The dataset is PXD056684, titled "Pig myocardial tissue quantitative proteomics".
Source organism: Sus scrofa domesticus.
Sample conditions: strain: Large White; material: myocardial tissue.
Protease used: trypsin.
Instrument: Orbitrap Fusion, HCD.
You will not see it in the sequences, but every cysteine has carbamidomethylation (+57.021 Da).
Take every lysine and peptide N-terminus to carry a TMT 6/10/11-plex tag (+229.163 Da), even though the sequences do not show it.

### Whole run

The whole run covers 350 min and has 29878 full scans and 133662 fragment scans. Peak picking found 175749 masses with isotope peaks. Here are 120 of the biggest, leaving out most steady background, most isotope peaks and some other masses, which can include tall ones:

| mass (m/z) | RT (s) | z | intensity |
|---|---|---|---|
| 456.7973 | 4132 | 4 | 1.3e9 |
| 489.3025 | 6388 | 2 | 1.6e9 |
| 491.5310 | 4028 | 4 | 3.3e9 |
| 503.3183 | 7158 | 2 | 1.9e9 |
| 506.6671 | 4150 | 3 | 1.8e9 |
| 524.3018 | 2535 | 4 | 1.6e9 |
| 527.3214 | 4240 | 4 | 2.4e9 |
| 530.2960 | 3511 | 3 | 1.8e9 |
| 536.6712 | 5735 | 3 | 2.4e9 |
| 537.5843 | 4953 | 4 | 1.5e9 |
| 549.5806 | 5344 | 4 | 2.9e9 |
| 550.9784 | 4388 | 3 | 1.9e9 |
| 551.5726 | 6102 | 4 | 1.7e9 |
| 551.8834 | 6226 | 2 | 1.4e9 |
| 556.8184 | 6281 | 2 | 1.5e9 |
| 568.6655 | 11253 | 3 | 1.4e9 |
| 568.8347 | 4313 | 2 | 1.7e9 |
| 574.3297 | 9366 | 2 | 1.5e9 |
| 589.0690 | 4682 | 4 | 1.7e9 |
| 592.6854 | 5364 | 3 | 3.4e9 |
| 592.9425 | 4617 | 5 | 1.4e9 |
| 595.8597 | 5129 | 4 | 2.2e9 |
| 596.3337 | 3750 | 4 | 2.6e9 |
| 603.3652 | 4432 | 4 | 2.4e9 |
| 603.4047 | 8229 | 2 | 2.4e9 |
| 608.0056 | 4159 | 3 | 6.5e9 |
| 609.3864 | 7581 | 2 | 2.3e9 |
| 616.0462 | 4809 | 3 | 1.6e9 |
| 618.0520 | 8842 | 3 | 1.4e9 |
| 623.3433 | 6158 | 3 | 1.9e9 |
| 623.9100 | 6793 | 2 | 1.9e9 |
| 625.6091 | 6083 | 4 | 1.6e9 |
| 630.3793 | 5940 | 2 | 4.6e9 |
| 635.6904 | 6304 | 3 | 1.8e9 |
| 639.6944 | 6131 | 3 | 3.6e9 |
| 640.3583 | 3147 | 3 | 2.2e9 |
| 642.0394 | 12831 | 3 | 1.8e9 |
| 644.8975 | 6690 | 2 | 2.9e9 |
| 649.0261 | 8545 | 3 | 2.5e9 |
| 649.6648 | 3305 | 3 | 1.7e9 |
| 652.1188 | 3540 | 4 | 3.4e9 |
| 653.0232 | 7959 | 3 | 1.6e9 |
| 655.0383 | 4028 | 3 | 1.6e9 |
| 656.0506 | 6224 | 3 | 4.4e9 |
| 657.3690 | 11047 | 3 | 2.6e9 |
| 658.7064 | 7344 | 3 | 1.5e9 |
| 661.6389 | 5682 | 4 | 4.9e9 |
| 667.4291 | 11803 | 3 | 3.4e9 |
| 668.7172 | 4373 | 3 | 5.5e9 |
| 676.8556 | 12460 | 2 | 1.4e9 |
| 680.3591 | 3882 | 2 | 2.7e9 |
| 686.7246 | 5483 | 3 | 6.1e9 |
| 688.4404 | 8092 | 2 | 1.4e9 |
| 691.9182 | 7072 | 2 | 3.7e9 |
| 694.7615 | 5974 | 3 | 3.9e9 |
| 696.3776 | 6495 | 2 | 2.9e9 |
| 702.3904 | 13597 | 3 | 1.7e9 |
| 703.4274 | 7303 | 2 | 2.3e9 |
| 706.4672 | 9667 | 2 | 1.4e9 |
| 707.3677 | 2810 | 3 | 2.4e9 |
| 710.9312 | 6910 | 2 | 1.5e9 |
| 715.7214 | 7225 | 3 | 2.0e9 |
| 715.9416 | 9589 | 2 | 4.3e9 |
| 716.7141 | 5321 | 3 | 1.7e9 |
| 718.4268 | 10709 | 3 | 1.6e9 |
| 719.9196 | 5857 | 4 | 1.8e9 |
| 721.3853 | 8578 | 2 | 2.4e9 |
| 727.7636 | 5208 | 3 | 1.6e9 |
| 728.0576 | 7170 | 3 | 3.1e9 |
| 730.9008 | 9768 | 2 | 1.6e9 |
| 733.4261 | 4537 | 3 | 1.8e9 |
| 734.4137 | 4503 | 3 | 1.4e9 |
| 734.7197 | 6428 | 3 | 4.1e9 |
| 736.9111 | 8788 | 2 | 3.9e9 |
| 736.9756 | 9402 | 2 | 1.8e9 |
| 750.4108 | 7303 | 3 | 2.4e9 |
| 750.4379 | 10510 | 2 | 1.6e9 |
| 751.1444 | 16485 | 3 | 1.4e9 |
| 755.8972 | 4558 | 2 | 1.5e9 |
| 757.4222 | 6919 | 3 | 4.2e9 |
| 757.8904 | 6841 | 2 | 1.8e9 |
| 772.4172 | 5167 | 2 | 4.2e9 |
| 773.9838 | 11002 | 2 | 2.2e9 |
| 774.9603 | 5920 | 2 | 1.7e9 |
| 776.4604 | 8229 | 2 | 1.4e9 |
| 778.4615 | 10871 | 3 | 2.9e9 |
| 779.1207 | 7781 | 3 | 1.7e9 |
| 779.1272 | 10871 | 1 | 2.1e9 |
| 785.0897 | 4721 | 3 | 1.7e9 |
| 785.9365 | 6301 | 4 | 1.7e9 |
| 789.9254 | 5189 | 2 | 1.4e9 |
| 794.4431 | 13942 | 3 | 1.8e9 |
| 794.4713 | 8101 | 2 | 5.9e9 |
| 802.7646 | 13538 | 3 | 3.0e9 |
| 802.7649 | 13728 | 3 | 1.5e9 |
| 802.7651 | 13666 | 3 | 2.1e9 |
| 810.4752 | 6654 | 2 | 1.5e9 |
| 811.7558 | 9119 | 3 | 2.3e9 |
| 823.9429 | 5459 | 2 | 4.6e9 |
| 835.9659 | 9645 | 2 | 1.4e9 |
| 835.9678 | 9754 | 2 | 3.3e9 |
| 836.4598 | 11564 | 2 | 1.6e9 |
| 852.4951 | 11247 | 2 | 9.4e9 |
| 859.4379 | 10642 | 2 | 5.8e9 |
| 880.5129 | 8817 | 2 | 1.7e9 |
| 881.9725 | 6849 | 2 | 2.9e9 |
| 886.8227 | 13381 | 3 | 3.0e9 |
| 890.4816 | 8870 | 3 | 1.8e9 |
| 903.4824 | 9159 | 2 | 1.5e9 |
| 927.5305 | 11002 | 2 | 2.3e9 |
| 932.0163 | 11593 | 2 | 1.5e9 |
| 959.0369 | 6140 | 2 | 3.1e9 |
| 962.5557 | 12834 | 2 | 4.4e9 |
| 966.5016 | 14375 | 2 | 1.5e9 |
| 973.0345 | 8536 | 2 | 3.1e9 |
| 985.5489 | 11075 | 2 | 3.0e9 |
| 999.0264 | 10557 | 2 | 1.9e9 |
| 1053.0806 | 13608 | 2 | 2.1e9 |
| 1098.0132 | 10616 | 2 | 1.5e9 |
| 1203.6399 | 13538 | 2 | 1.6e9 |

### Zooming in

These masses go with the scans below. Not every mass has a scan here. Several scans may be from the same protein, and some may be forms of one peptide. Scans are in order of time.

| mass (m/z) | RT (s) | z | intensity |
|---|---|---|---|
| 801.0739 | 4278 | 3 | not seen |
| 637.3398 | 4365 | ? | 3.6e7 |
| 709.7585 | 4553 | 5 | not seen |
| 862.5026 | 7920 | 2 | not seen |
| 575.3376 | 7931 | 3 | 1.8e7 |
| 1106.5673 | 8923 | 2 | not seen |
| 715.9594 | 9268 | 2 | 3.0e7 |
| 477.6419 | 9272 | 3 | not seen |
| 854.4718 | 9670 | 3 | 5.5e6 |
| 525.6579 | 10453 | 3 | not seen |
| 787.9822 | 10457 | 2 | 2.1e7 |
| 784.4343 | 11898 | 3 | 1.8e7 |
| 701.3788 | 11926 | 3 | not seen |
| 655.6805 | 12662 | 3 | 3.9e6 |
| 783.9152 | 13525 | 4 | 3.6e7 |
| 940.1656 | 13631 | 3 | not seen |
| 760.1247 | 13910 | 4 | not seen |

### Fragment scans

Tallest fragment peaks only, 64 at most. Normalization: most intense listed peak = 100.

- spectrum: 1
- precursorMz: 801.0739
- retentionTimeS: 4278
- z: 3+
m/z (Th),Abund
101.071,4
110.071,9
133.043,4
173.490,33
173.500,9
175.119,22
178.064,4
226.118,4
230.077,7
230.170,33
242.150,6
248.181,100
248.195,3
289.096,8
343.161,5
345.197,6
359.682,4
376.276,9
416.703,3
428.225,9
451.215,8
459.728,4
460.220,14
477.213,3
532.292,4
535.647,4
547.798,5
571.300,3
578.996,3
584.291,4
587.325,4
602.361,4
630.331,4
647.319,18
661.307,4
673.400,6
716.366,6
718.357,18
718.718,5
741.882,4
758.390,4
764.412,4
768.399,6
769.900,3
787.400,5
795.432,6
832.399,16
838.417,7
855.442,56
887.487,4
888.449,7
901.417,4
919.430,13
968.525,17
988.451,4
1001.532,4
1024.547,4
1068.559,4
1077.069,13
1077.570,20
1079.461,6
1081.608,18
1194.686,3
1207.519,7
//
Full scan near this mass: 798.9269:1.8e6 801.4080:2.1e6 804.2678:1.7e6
Ion assignments:
101.071: immonium Q
133.043: immonium C(cam)
175.119: y(1)
230.170: whole tag
428.225: y(7)++
532.292: b(3)
630.331: y(5)
647.319: b(4)
718.357: b(5)
758.390: y(6)
832.399: b(6)
838.417: y(7)-NH3
855.442: y(7)
901.417: b(7)-H2O
919.430: b(7)
968.525: y(8)
1079.461: b(8)
1081.608: y(9)
1194.686: y(10)
1207.519: b(9)
Ranking:
1. NTSDANSCQIIIPQNQVNR (prob. 99%)
Source protein: Rab GDP dissociation inhibitor beta (GDI2, Q6Q7J2)

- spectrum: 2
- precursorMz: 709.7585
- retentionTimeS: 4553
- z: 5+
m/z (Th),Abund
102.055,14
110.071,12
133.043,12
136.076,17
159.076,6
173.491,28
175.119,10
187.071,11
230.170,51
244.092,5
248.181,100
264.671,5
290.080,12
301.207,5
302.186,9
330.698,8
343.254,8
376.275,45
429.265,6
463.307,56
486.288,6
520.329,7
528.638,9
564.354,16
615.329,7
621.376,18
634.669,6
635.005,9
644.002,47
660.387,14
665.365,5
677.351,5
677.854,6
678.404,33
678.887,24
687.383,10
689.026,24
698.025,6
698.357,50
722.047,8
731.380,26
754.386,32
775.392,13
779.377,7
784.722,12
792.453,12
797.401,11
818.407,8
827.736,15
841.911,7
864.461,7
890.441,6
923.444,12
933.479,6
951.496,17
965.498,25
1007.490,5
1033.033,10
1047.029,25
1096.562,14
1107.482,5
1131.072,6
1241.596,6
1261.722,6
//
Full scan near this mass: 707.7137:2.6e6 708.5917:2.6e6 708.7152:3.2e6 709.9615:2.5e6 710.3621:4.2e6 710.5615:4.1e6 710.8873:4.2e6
Ion assignments: no ion series assigned
Ranking: unassigned

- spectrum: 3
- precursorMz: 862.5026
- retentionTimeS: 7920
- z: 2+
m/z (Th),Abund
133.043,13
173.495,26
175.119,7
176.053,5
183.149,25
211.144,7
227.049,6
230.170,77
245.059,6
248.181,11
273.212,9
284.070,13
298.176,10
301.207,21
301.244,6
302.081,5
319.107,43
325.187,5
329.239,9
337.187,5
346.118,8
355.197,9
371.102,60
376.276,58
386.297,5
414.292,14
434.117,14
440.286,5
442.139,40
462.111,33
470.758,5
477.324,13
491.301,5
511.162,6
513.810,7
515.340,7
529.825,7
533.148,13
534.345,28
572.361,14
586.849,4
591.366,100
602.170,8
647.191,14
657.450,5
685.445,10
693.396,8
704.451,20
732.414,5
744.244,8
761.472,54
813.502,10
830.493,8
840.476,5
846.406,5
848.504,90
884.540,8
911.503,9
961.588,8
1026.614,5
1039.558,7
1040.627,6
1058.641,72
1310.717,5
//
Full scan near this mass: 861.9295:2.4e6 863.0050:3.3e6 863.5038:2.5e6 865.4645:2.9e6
Ion assignments:
230.170: whole tag
273.212: a(1)
301.207: b(1)
376.276: y(1)
386.297: a(2)
414.292: b(2)
491.301: y(2)
515.340: b(3)
572.361: b(4)
657.450: a(5)
685.445: b(5)
693.396: y(4)
813.502: b(6)
884.540: b(7)
911.503: y(6)
1039.558: y(7)
1310.717: y(10)
Ranking:
1. AITGIQAFTTDK (prob. 99%)
Source protein: Glutaryl-CoA dehydrogenase, mitochondrial (GCDH, P81140)

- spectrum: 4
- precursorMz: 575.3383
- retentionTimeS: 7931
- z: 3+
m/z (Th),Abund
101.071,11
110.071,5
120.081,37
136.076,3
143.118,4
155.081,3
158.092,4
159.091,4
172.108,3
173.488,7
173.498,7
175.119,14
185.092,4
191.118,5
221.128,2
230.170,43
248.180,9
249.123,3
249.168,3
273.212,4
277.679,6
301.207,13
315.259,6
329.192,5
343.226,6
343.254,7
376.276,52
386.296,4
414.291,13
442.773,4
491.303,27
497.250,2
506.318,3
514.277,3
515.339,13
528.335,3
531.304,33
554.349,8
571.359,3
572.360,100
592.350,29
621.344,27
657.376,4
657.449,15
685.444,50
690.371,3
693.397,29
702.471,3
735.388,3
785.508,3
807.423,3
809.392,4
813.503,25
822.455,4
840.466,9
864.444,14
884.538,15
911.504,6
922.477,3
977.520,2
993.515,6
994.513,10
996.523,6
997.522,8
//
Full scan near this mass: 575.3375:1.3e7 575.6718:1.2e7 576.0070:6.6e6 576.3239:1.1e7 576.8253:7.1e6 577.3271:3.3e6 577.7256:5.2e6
The same neutral mass as scan 3, in a different charge state and at about the same time. The peaks in common include scan 3's b(4), b(5), b(6), b(7), y(1), y(2), y(4) and y(6).
Ion assignments:
101.071: immonium Q
120.081: immonium F
221.128: internal FT-CO
230.170: whole tag
249.123: internal FT
273.212: a(1)
301.207: b(1)
376.276: y(1)
386.296: a(2)
414.291: b(2)
491.303: y(2)
515.339: b(3)
554.349: b(4)-H2O
572.360: b(4)
592.350: y(3)
657.449: a(5)
685.444: b(5)
693.397: y(4)
785.508: a(6)
813.503: b(6)
822.455: y(5)-H2O
840.466: y(5)
884.538: b(7)
911.504: y(6)
Ranking:
1. AITGIQAFTTDK (prob. 99%)
Source protein: Glutaryl-CoA dehydrogenase, mitochondrial (GCDH, P81140)
Apparently also in the isolation window: LYDWGLR, 2+, precursor 576.32. Ions: y(1) 175.119, b(2) 506.318, y(4) 531.304, b(3) 621.344, b(4) 807.423, y(6) 809.392, b(5) 864.444

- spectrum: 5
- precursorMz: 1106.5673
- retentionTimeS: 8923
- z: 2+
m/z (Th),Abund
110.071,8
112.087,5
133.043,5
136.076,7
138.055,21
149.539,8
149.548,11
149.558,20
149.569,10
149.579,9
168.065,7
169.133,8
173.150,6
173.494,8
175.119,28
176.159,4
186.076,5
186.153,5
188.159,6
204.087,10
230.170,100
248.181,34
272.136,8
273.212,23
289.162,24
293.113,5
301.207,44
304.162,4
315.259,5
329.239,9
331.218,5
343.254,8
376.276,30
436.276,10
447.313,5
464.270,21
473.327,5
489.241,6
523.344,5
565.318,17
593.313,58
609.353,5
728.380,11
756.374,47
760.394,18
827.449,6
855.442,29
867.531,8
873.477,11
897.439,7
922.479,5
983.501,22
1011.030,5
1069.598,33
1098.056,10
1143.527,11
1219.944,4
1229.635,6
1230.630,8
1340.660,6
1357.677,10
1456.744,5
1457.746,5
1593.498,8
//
Ion assignments:
112.087: immonium R-NH3
133.043: immonium C(cam)
136.076: immonium Y
175.119: y(1)
230.170: whole tag
272.136: y(2)-NH3
273.212: a(1)
289.162: y(2)
293.113: internal YE
301.207: b(1)
436.276: a(2)
464.270: b(2)
489.241: y(4)
565.318: a(3)
593.313: b(3)
728.380: a(4)
756.374: b(4)
760.394: y(7)
827.449: a(5)
855.442: b(5)
873.477: y(8)
983.501: b(6)
1069.598: y(10)
1098.056: precursor-NH3++
1143.527: b(7)
1229.635: y(11)
1230.630: y(11) iso1
1340.660: y(12)-NH3
1357.677: y(12)
1456.744: y(13)
1457.746: y(13) iso1
Ranking:
1. AYEYVQCPVIGTLAENR (prob. 99%)
Source protein: Holocytochrome c-type synthase (HCCS, A0A287BLS9)

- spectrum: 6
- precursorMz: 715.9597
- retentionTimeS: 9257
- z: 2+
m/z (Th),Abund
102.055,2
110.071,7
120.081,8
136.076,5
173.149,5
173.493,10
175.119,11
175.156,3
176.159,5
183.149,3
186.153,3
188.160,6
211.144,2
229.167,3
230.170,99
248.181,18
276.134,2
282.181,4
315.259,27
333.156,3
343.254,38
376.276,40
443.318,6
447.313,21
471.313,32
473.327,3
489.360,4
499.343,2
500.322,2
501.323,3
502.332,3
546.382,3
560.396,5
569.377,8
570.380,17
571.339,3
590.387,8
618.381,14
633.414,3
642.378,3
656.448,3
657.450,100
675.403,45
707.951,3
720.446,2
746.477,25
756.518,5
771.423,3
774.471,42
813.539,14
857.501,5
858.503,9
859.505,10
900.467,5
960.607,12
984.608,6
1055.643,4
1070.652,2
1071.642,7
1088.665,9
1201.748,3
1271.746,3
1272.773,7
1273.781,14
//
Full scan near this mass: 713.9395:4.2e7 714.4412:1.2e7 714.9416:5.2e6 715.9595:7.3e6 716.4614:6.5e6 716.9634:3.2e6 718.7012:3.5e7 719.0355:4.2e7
Ion assignments:
120.081: immonium F
183.149: internal PL-CO
211.144: internal PL
230.170: whole tag
276.134: internal QF
282.181: internal PLA
315.259: a(1)
333.156: internal QFG
343.254: b(1)
376.276: y(1)
443.318: a(2)
447.313: y(2)
471.313: b(2)
560.396: y(3)
590.387: a(3)
618.381: b(3)
657.450: y(4)
675.403: b(4)
746.477: a(5)
756.518: y(5)
774.471: b(5)
813.539: y(6)
960.607: y(7)
984.608: b(7)
1055.643: b(8)
1071.642: y(8)-NH3
1088.665: y(8)
Ranking:
1. IQFGVPLAK (prob. 99%)
Source protein: Glutaryl-CoA dehydrogenase, mitochondrial (GCDH, P81140)

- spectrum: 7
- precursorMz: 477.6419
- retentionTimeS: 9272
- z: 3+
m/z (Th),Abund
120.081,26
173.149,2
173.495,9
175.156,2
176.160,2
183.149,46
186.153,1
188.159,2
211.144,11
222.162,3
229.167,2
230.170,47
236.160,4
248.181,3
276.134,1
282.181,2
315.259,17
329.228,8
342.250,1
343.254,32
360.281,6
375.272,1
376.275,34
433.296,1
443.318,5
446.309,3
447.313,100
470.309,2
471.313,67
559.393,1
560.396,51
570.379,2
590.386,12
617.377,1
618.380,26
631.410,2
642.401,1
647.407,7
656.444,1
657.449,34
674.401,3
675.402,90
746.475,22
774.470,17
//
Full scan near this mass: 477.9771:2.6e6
Same neutral mass as scan 6, in a different charge state and at about the same time. Shared peaks include scan 6's b(2), b(3), b(4), b(5), y(1), y(2), y(3) and y(4).
Ion assignments:
120.081: immonium F
183.149: internal PL-CO
211.144: internal PL
230.170: whole tag
276.134: internal QF
282.181: internal PLA
315.259: a(1)
329.228: y(4)++
343.254: b(1)
376.275: y(1)
443.318: a(2)
447.313: y(2)
471.313: b(2)
560.396: y(3)
590.386: a(3)
618.380: b(3)
647.407: a(4)
657.449: y(4)
675.402: b(4)
746.475: a(5)
774.470: b(5)
Ranking:
1. IQFGVPLAK (prob. 99%)
Source protein: Glutaryl-CoA dehydrogenase, mitochondrial (GCDH, P81140)

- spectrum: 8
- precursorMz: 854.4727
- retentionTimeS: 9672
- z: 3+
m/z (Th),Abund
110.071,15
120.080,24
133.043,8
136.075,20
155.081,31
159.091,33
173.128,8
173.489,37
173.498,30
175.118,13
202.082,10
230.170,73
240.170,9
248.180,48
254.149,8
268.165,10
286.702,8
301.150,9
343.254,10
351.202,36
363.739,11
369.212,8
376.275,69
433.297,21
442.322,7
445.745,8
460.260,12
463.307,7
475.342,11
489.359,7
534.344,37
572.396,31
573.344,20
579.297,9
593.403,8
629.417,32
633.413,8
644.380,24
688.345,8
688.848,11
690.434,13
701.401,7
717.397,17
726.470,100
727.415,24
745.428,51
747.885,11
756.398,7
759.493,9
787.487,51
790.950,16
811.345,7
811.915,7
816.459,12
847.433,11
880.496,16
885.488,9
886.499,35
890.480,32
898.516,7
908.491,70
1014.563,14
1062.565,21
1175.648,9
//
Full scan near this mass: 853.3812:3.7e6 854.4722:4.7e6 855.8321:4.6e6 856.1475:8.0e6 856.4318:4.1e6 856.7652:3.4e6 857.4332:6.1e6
Ion assignments:
133.043: immonium C(cam)
136.075: immonium Y
155.081: internal PG
202.082: internal SN
230.170: whole tag
254.149: internal GPV
268.165: internal PGI
286.702: y(3)++
301.150: internal VSN
351.202: internal PGPV
363.739: y(5)++
369.212: internal PGIT
376.275: y(1)
460.260: b(2)
475.342: y(2)
572.396: y(3)
573.344: b(3)
629.417: y(4)
644.380: b(4)
726.470: y(5)
727.415: b(5)-H2O
745.428: b(5)
880.496: a(6)
886.499: y(6)
890.480: b(6)-H2O
908.491: b(6)
1062.565: b(8)
1175.648: b(9)
Ranking:
1. TELATYPGITVSNVCPGPVK (prob. 99%)
Source protein: Dehydrogenase/reductase 7 (DHRS7, A0A8D0SZ12)

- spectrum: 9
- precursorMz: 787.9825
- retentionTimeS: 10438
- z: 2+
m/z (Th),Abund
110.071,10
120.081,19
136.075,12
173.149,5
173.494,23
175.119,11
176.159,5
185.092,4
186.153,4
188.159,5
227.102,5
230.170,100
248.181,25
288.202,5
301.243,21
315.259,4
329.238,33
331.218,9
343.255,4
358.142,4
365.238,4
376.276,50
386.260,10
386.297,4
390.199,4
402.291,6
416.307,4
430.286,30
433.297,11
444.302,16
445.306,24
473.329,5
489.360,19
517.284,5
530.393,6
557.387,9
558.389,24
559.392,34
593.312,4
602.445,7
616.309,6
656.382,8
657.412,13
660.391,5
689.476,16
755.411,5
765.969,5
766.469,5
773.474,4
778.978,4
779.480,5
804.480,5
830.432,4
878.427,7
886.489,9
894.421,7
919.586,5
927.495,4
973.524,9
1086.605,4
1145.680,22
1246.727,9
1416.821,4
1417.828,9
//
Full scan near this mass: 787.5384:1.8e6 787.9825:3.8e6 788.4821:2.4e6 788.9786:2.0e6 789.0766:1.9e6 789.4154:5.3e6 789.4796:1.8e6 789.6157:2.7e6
Ion assignments:
230.170: whole tag
301.243: a(1)
329.238: b(1)
358.142: internal PEM
376.276: y(1)
386.260: y(5)-NH3++
402.291: a(2)
430.286: b(2)
489.360: y(2)
602.445: y(3)
656.382: b(4)
689.476: y(4)
778.978: precursor-H2O++
779.480: precursor-H2O++ iso1
886.489: b(6)
919.586: y(6)
973.524: b(7)
1086.605: b(8)
1145.680: y(8)
1246.727: y(9)
Ranking:
1. VTPEMVSLLK (prob. 99%)
Source protein: Glutaryl-CoA dehydrogenase, mitochondrial (GCDH, P81140)

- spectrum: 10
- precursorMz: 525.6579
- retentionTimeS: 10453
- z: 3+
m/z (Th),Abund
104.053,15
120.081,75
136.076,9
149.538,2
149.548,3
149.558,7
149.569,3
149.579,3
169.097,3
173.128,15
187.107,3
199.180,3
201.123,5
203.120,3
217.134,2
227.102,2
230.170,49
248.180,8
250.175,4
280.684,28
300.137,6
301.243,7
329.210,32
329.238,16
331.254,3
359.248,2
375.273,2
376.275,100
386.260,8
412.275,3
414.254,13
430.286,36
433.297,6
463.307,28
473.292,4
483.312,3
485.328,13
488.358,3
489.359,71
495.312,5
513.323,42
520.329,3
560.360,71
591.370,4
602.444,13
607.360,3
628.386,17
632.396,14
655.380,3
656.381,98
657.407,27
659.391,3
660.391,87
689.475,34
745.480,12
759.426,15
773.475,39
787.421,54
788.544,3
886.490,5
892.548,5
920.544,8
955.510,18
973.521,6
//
Same neutral mass as scan 9, at another charge and at about the same time. The peaks in common include that scan's b(2), b(4), b(6), b(7), y(1), y(2), y(3) and y(4).
Ion assignments:
104.053: immonium M
169.097: internal VS-H2O
173.128: internal SL-CO
187.107: internal VS
201.123: internal SL
227.102: internal PE
230.170: whole tag
301.243: a(1)
329.238: b(1)
359.248: y(1)-NH3
376.275: y(1)
386.260: y(5)-NH3++
412.275: b(2)-H2O
430.286: b(2)
489.359: y(2)
602.444: y(3)
628.386: a(4)
656.381: b(4)
689.475: y(4)
759.426: a(5)
787.421: b(5)
788.544: y(5)
886.490: b(6)
955.510: b(7)-H2O
973.521: b(7)
Ranking:
1. VTPEMVSLLK (prob. 99%)
Source protein: Glutaryl-CoA dehydrogenase, mitochondrial (GCDH, P81140)

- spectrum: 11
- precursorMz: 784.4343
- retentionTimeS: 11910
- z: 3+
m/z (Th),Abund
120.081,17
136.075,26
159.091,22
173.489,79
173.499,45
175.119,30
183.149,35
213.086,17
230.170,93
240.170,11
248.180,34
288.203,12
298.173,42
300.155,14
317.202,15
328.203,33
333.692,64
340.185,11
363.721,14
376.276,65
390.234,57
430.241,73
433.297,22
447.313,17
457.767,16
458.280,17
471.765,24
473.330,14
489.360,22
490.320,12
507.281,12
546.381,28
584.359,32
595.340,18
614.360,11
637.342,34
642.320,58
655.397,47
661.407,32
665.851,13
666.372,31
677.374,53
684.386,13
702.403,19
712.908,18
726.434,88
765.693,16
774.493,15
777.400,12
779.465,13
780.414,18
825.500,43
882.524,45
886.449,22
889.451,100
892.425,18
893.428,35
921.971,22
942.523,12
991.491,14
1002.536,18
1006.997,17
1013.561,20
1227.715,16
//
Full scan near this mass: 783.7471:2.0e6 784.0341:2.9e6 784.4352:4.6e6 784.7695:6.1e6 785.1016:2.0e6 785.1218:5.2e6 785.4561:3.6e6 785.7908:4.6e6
Ion assignments:
120.081: immonium F
175.119: y(1)
230.170: whole tag
288.203: y(2)
317.202: b(1)
340.185: internal PIE
584.359: b(4)
655.397: b(5)
677.374: y(5)
726.434: b(6)
825.500: b(7)
882.524: b(8)
889.451: y(7)
1002.536: y(8)
Ranking:
1. SPAVAAVGPIEQLPDFNQIR (prob. 99%)
Source protein: Mitochondrial-processing peptidase subunit beta (A0A480YU03)

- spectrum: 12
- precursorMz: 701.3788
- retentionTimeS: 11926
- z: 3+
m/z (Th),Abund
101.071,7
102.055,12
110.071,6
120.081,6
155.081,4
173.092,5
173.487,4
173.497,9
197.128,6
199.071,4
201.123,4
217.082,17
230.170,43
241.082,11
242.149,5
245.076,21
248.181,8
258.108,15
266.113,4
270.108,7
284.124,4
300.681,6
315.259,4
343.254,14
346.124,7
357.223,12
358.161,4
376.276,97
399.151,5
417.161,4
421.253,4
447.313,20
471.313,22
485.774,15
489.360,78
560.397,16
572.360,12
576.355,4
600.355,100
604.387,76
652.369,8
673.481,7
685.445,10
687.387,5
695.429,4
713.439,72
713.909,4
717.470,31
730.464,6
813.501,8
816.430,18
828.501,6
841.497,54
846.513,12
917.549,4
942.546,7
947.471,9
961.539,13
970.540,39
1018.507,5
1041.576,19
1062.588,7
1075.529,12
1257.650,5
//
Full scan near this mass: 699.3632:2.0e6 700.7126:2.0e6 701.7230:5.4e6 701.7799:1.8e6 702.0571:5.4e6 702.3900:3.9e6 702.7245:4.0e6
Ion assignments: no ion series assigned
Ranking: unassigned
Some peaks fit a peptide that may have been co-isolated: LQELQEATDELDLK, 3+, precursor 701.72. Ions: y(1) 376.276, b(2) 471.313, y(2) 489.360, b(3) 600.355, y(3) 604.387, b(4) 713.439, y(4) 717.470, b(5) 841.497, y(5) 846.513, y(6) 961.539, b(6) 970.540, b(7) 1041.576, y(7) 1062.588, b(9) 1257.650

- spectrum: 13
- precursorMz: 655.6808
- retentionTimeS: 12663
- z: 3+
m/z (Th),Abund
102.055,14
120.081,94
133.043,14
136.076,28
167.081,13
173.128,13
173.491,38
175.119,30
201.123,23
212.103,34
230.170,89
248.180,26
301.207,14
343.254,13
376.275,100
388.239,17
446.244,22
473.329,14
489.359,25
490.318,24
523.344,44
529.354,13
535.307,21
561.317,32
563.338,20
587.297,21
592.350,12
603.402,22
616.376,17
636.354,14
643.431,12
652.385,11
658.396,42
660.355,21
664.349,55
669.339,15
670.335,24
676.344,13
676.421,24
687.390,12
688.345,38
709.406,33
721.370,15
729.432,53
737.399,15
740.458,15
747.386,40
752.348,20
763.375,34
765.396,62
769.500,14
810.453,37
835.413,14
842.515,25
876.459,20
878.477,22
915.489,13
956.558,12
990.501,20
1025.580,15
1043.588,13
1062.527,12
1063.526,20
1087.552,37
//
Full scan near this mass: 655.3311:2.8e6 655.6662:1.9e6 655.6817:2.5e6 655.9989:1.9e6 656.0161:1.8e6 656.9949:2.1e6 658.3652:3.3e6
Ion assignments:
102.055: immonium E
120.081: immonium F
133.043: immonium C(cam)
175.119: y(1)
230.170: whole tag
301.207: b(1)
388.239: b(2)
535.307: b(3)
561.317: y(4)
636.354: a(4)
664.349: b(4)
676.344: y(5)
737.399: a(5)
747.386: b(5)-H2O
763.375: y(6)
765.396: b(5)
876.459: y(7)
878.477: b(6)
990.501: y(8)
1087.552: y(9)
Ranking:
1. ASFETLPNLSDLCLR (prob. 99%)
Source protein: Mitochondrial fission regulator (MTFR1L, A0A4X1VMG4)

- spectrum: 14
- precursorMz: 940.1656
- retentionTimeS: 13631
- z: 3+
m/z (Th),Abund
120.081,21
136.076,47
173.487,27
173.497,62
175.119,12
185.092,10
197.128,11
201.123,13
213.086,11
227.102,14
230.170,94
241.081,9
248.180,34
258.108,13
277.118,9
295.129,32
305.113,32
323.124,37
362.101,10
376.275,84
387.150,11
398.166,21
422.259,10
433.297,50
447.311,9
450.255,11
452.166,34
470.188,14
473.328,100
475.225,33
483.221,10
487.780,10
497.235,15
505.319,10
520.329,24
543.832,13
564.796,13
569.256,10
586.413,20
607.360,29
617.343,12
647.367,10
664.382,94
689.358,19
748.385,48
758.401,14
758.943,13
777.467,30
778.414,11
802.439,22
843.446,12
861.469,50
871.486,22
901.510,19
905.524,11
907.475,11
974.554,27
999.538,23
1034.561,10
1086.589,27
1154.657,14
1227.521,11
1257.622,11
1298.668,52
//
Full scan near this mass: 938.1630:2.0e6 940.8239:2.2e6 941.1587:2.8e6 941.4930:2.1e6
Ion assignments:
230.170: whole tag
362.101: internal MDD
376.275: y(1)
470.188: internal PEEN
473.328: y(2)
569.256: internal PEENV
586.413: y(3)
617.343: b(5)
748.385: b(6)
861.469: b(7)
974.554: b(8)
1154.657: y(8)
Ranking:
1. ASATGMIIMDDVEVPEENVLPK with an M+2 precursor (prob. 90%)
Source protein: Glutaryl-CoA dehydrogenase, mitochondrial (GCDH, P81140)

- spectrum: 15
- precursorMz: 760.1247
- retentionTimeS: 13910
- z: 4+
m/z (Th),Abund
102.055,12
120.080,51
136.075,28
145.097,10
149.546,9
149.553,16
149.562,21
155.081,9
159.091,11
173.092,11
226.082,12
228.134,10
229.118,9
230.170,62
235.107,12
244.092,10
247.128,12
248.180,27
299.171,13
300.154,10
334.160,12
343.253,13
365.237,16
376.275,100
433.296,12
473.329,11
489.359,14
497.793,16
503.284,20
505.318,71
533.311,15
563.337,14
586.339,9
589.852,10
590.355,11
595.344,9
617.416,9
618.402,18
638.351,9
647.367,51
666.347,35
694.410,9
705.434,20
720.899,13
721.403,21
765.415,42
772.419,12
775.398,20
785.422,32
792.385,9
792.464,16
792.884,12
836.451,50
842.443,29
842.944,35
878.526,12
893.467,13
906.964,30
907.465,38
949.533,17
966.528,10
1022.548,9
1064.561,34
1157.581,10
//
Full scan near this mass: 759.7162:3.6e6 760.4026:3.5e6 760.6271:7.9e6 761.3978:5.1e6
Ion assignments:
102.055: immonium E
120.080: immonium F
159.091: immonium W
230.170: whole tag
376.275: y(1)
489.359: y(2)
618.402: y(3)
705.434: y(4)
775.398: b(11)++
Ranking:
1. ARGRSQPWDEHEASSDFM(ox)SQ(deam)LK (prob. 55%)
Source protein: Trinucleotide repeat-containing gene 18 protein (TNRC18, A0A8D0V6U5), if the peptide is right

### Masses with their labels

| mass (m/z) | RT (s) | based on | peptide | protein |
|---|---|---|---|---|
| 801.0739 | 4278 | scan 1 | NTSDANSCQIIIPQNQVNR | GDI2 |
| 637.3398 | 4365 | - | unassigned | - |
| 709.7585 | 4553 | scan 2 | unassigned | - |
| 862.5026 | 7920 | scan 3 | AITGIQAFTTDK | GCDH |
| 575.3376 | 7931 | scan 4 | AITGIQAFTTDK | GCDH |
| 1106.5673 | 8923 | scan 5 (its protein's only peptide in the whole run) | AYEYVQCPVIGTLAENR | HCCS (rests on one peptide) |
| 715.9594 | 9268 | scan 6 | IQFGVPLAK | GCDH |
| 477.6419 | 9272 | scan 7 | IQFGVPLAK | GCDH |
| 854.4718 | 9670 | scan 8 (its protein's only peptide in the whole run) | TELATYPGITVSNVCPGPVK | DHRS7 (rests on one peptide) |
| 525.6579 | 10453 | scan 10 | VTPEMVSLLK | GCDH |
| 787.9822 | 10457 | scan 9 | VTPEMVSLLK | GCDH |
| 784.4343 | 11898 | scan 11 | SPAVAAVGPIEQLPDFNQIR | Mitochondrial-processing peptidase subunit beta (A0A480YU03) |
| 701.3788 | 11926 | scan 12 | unassigned | - |
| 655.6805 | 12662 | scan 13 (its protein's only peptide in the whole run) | ASFETLPNLSDLCLR | MTFR1L (rests on one peptide) |
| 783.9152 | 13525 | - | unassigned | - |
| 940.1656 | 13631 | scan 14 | ASATGMIIMDDVEVPEENVLPK with an M+2 precursor | GCDH |
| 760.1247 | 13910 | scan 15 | ARGRSQPWDEHEASSDFM(ox)SQ(deam)LK (uncertain) | TNRC18, if the peptide is right |

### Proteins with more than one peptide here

- Scans 3, 4, 6, 7, 9, 10 and 14: 4 peptides of Glutaryl-CoA dehydrogenase, mitochondrial (GCDH, P81140). These scans cover residues 228-249, 290-298, 332-341 and 397-408 of its 408 residues.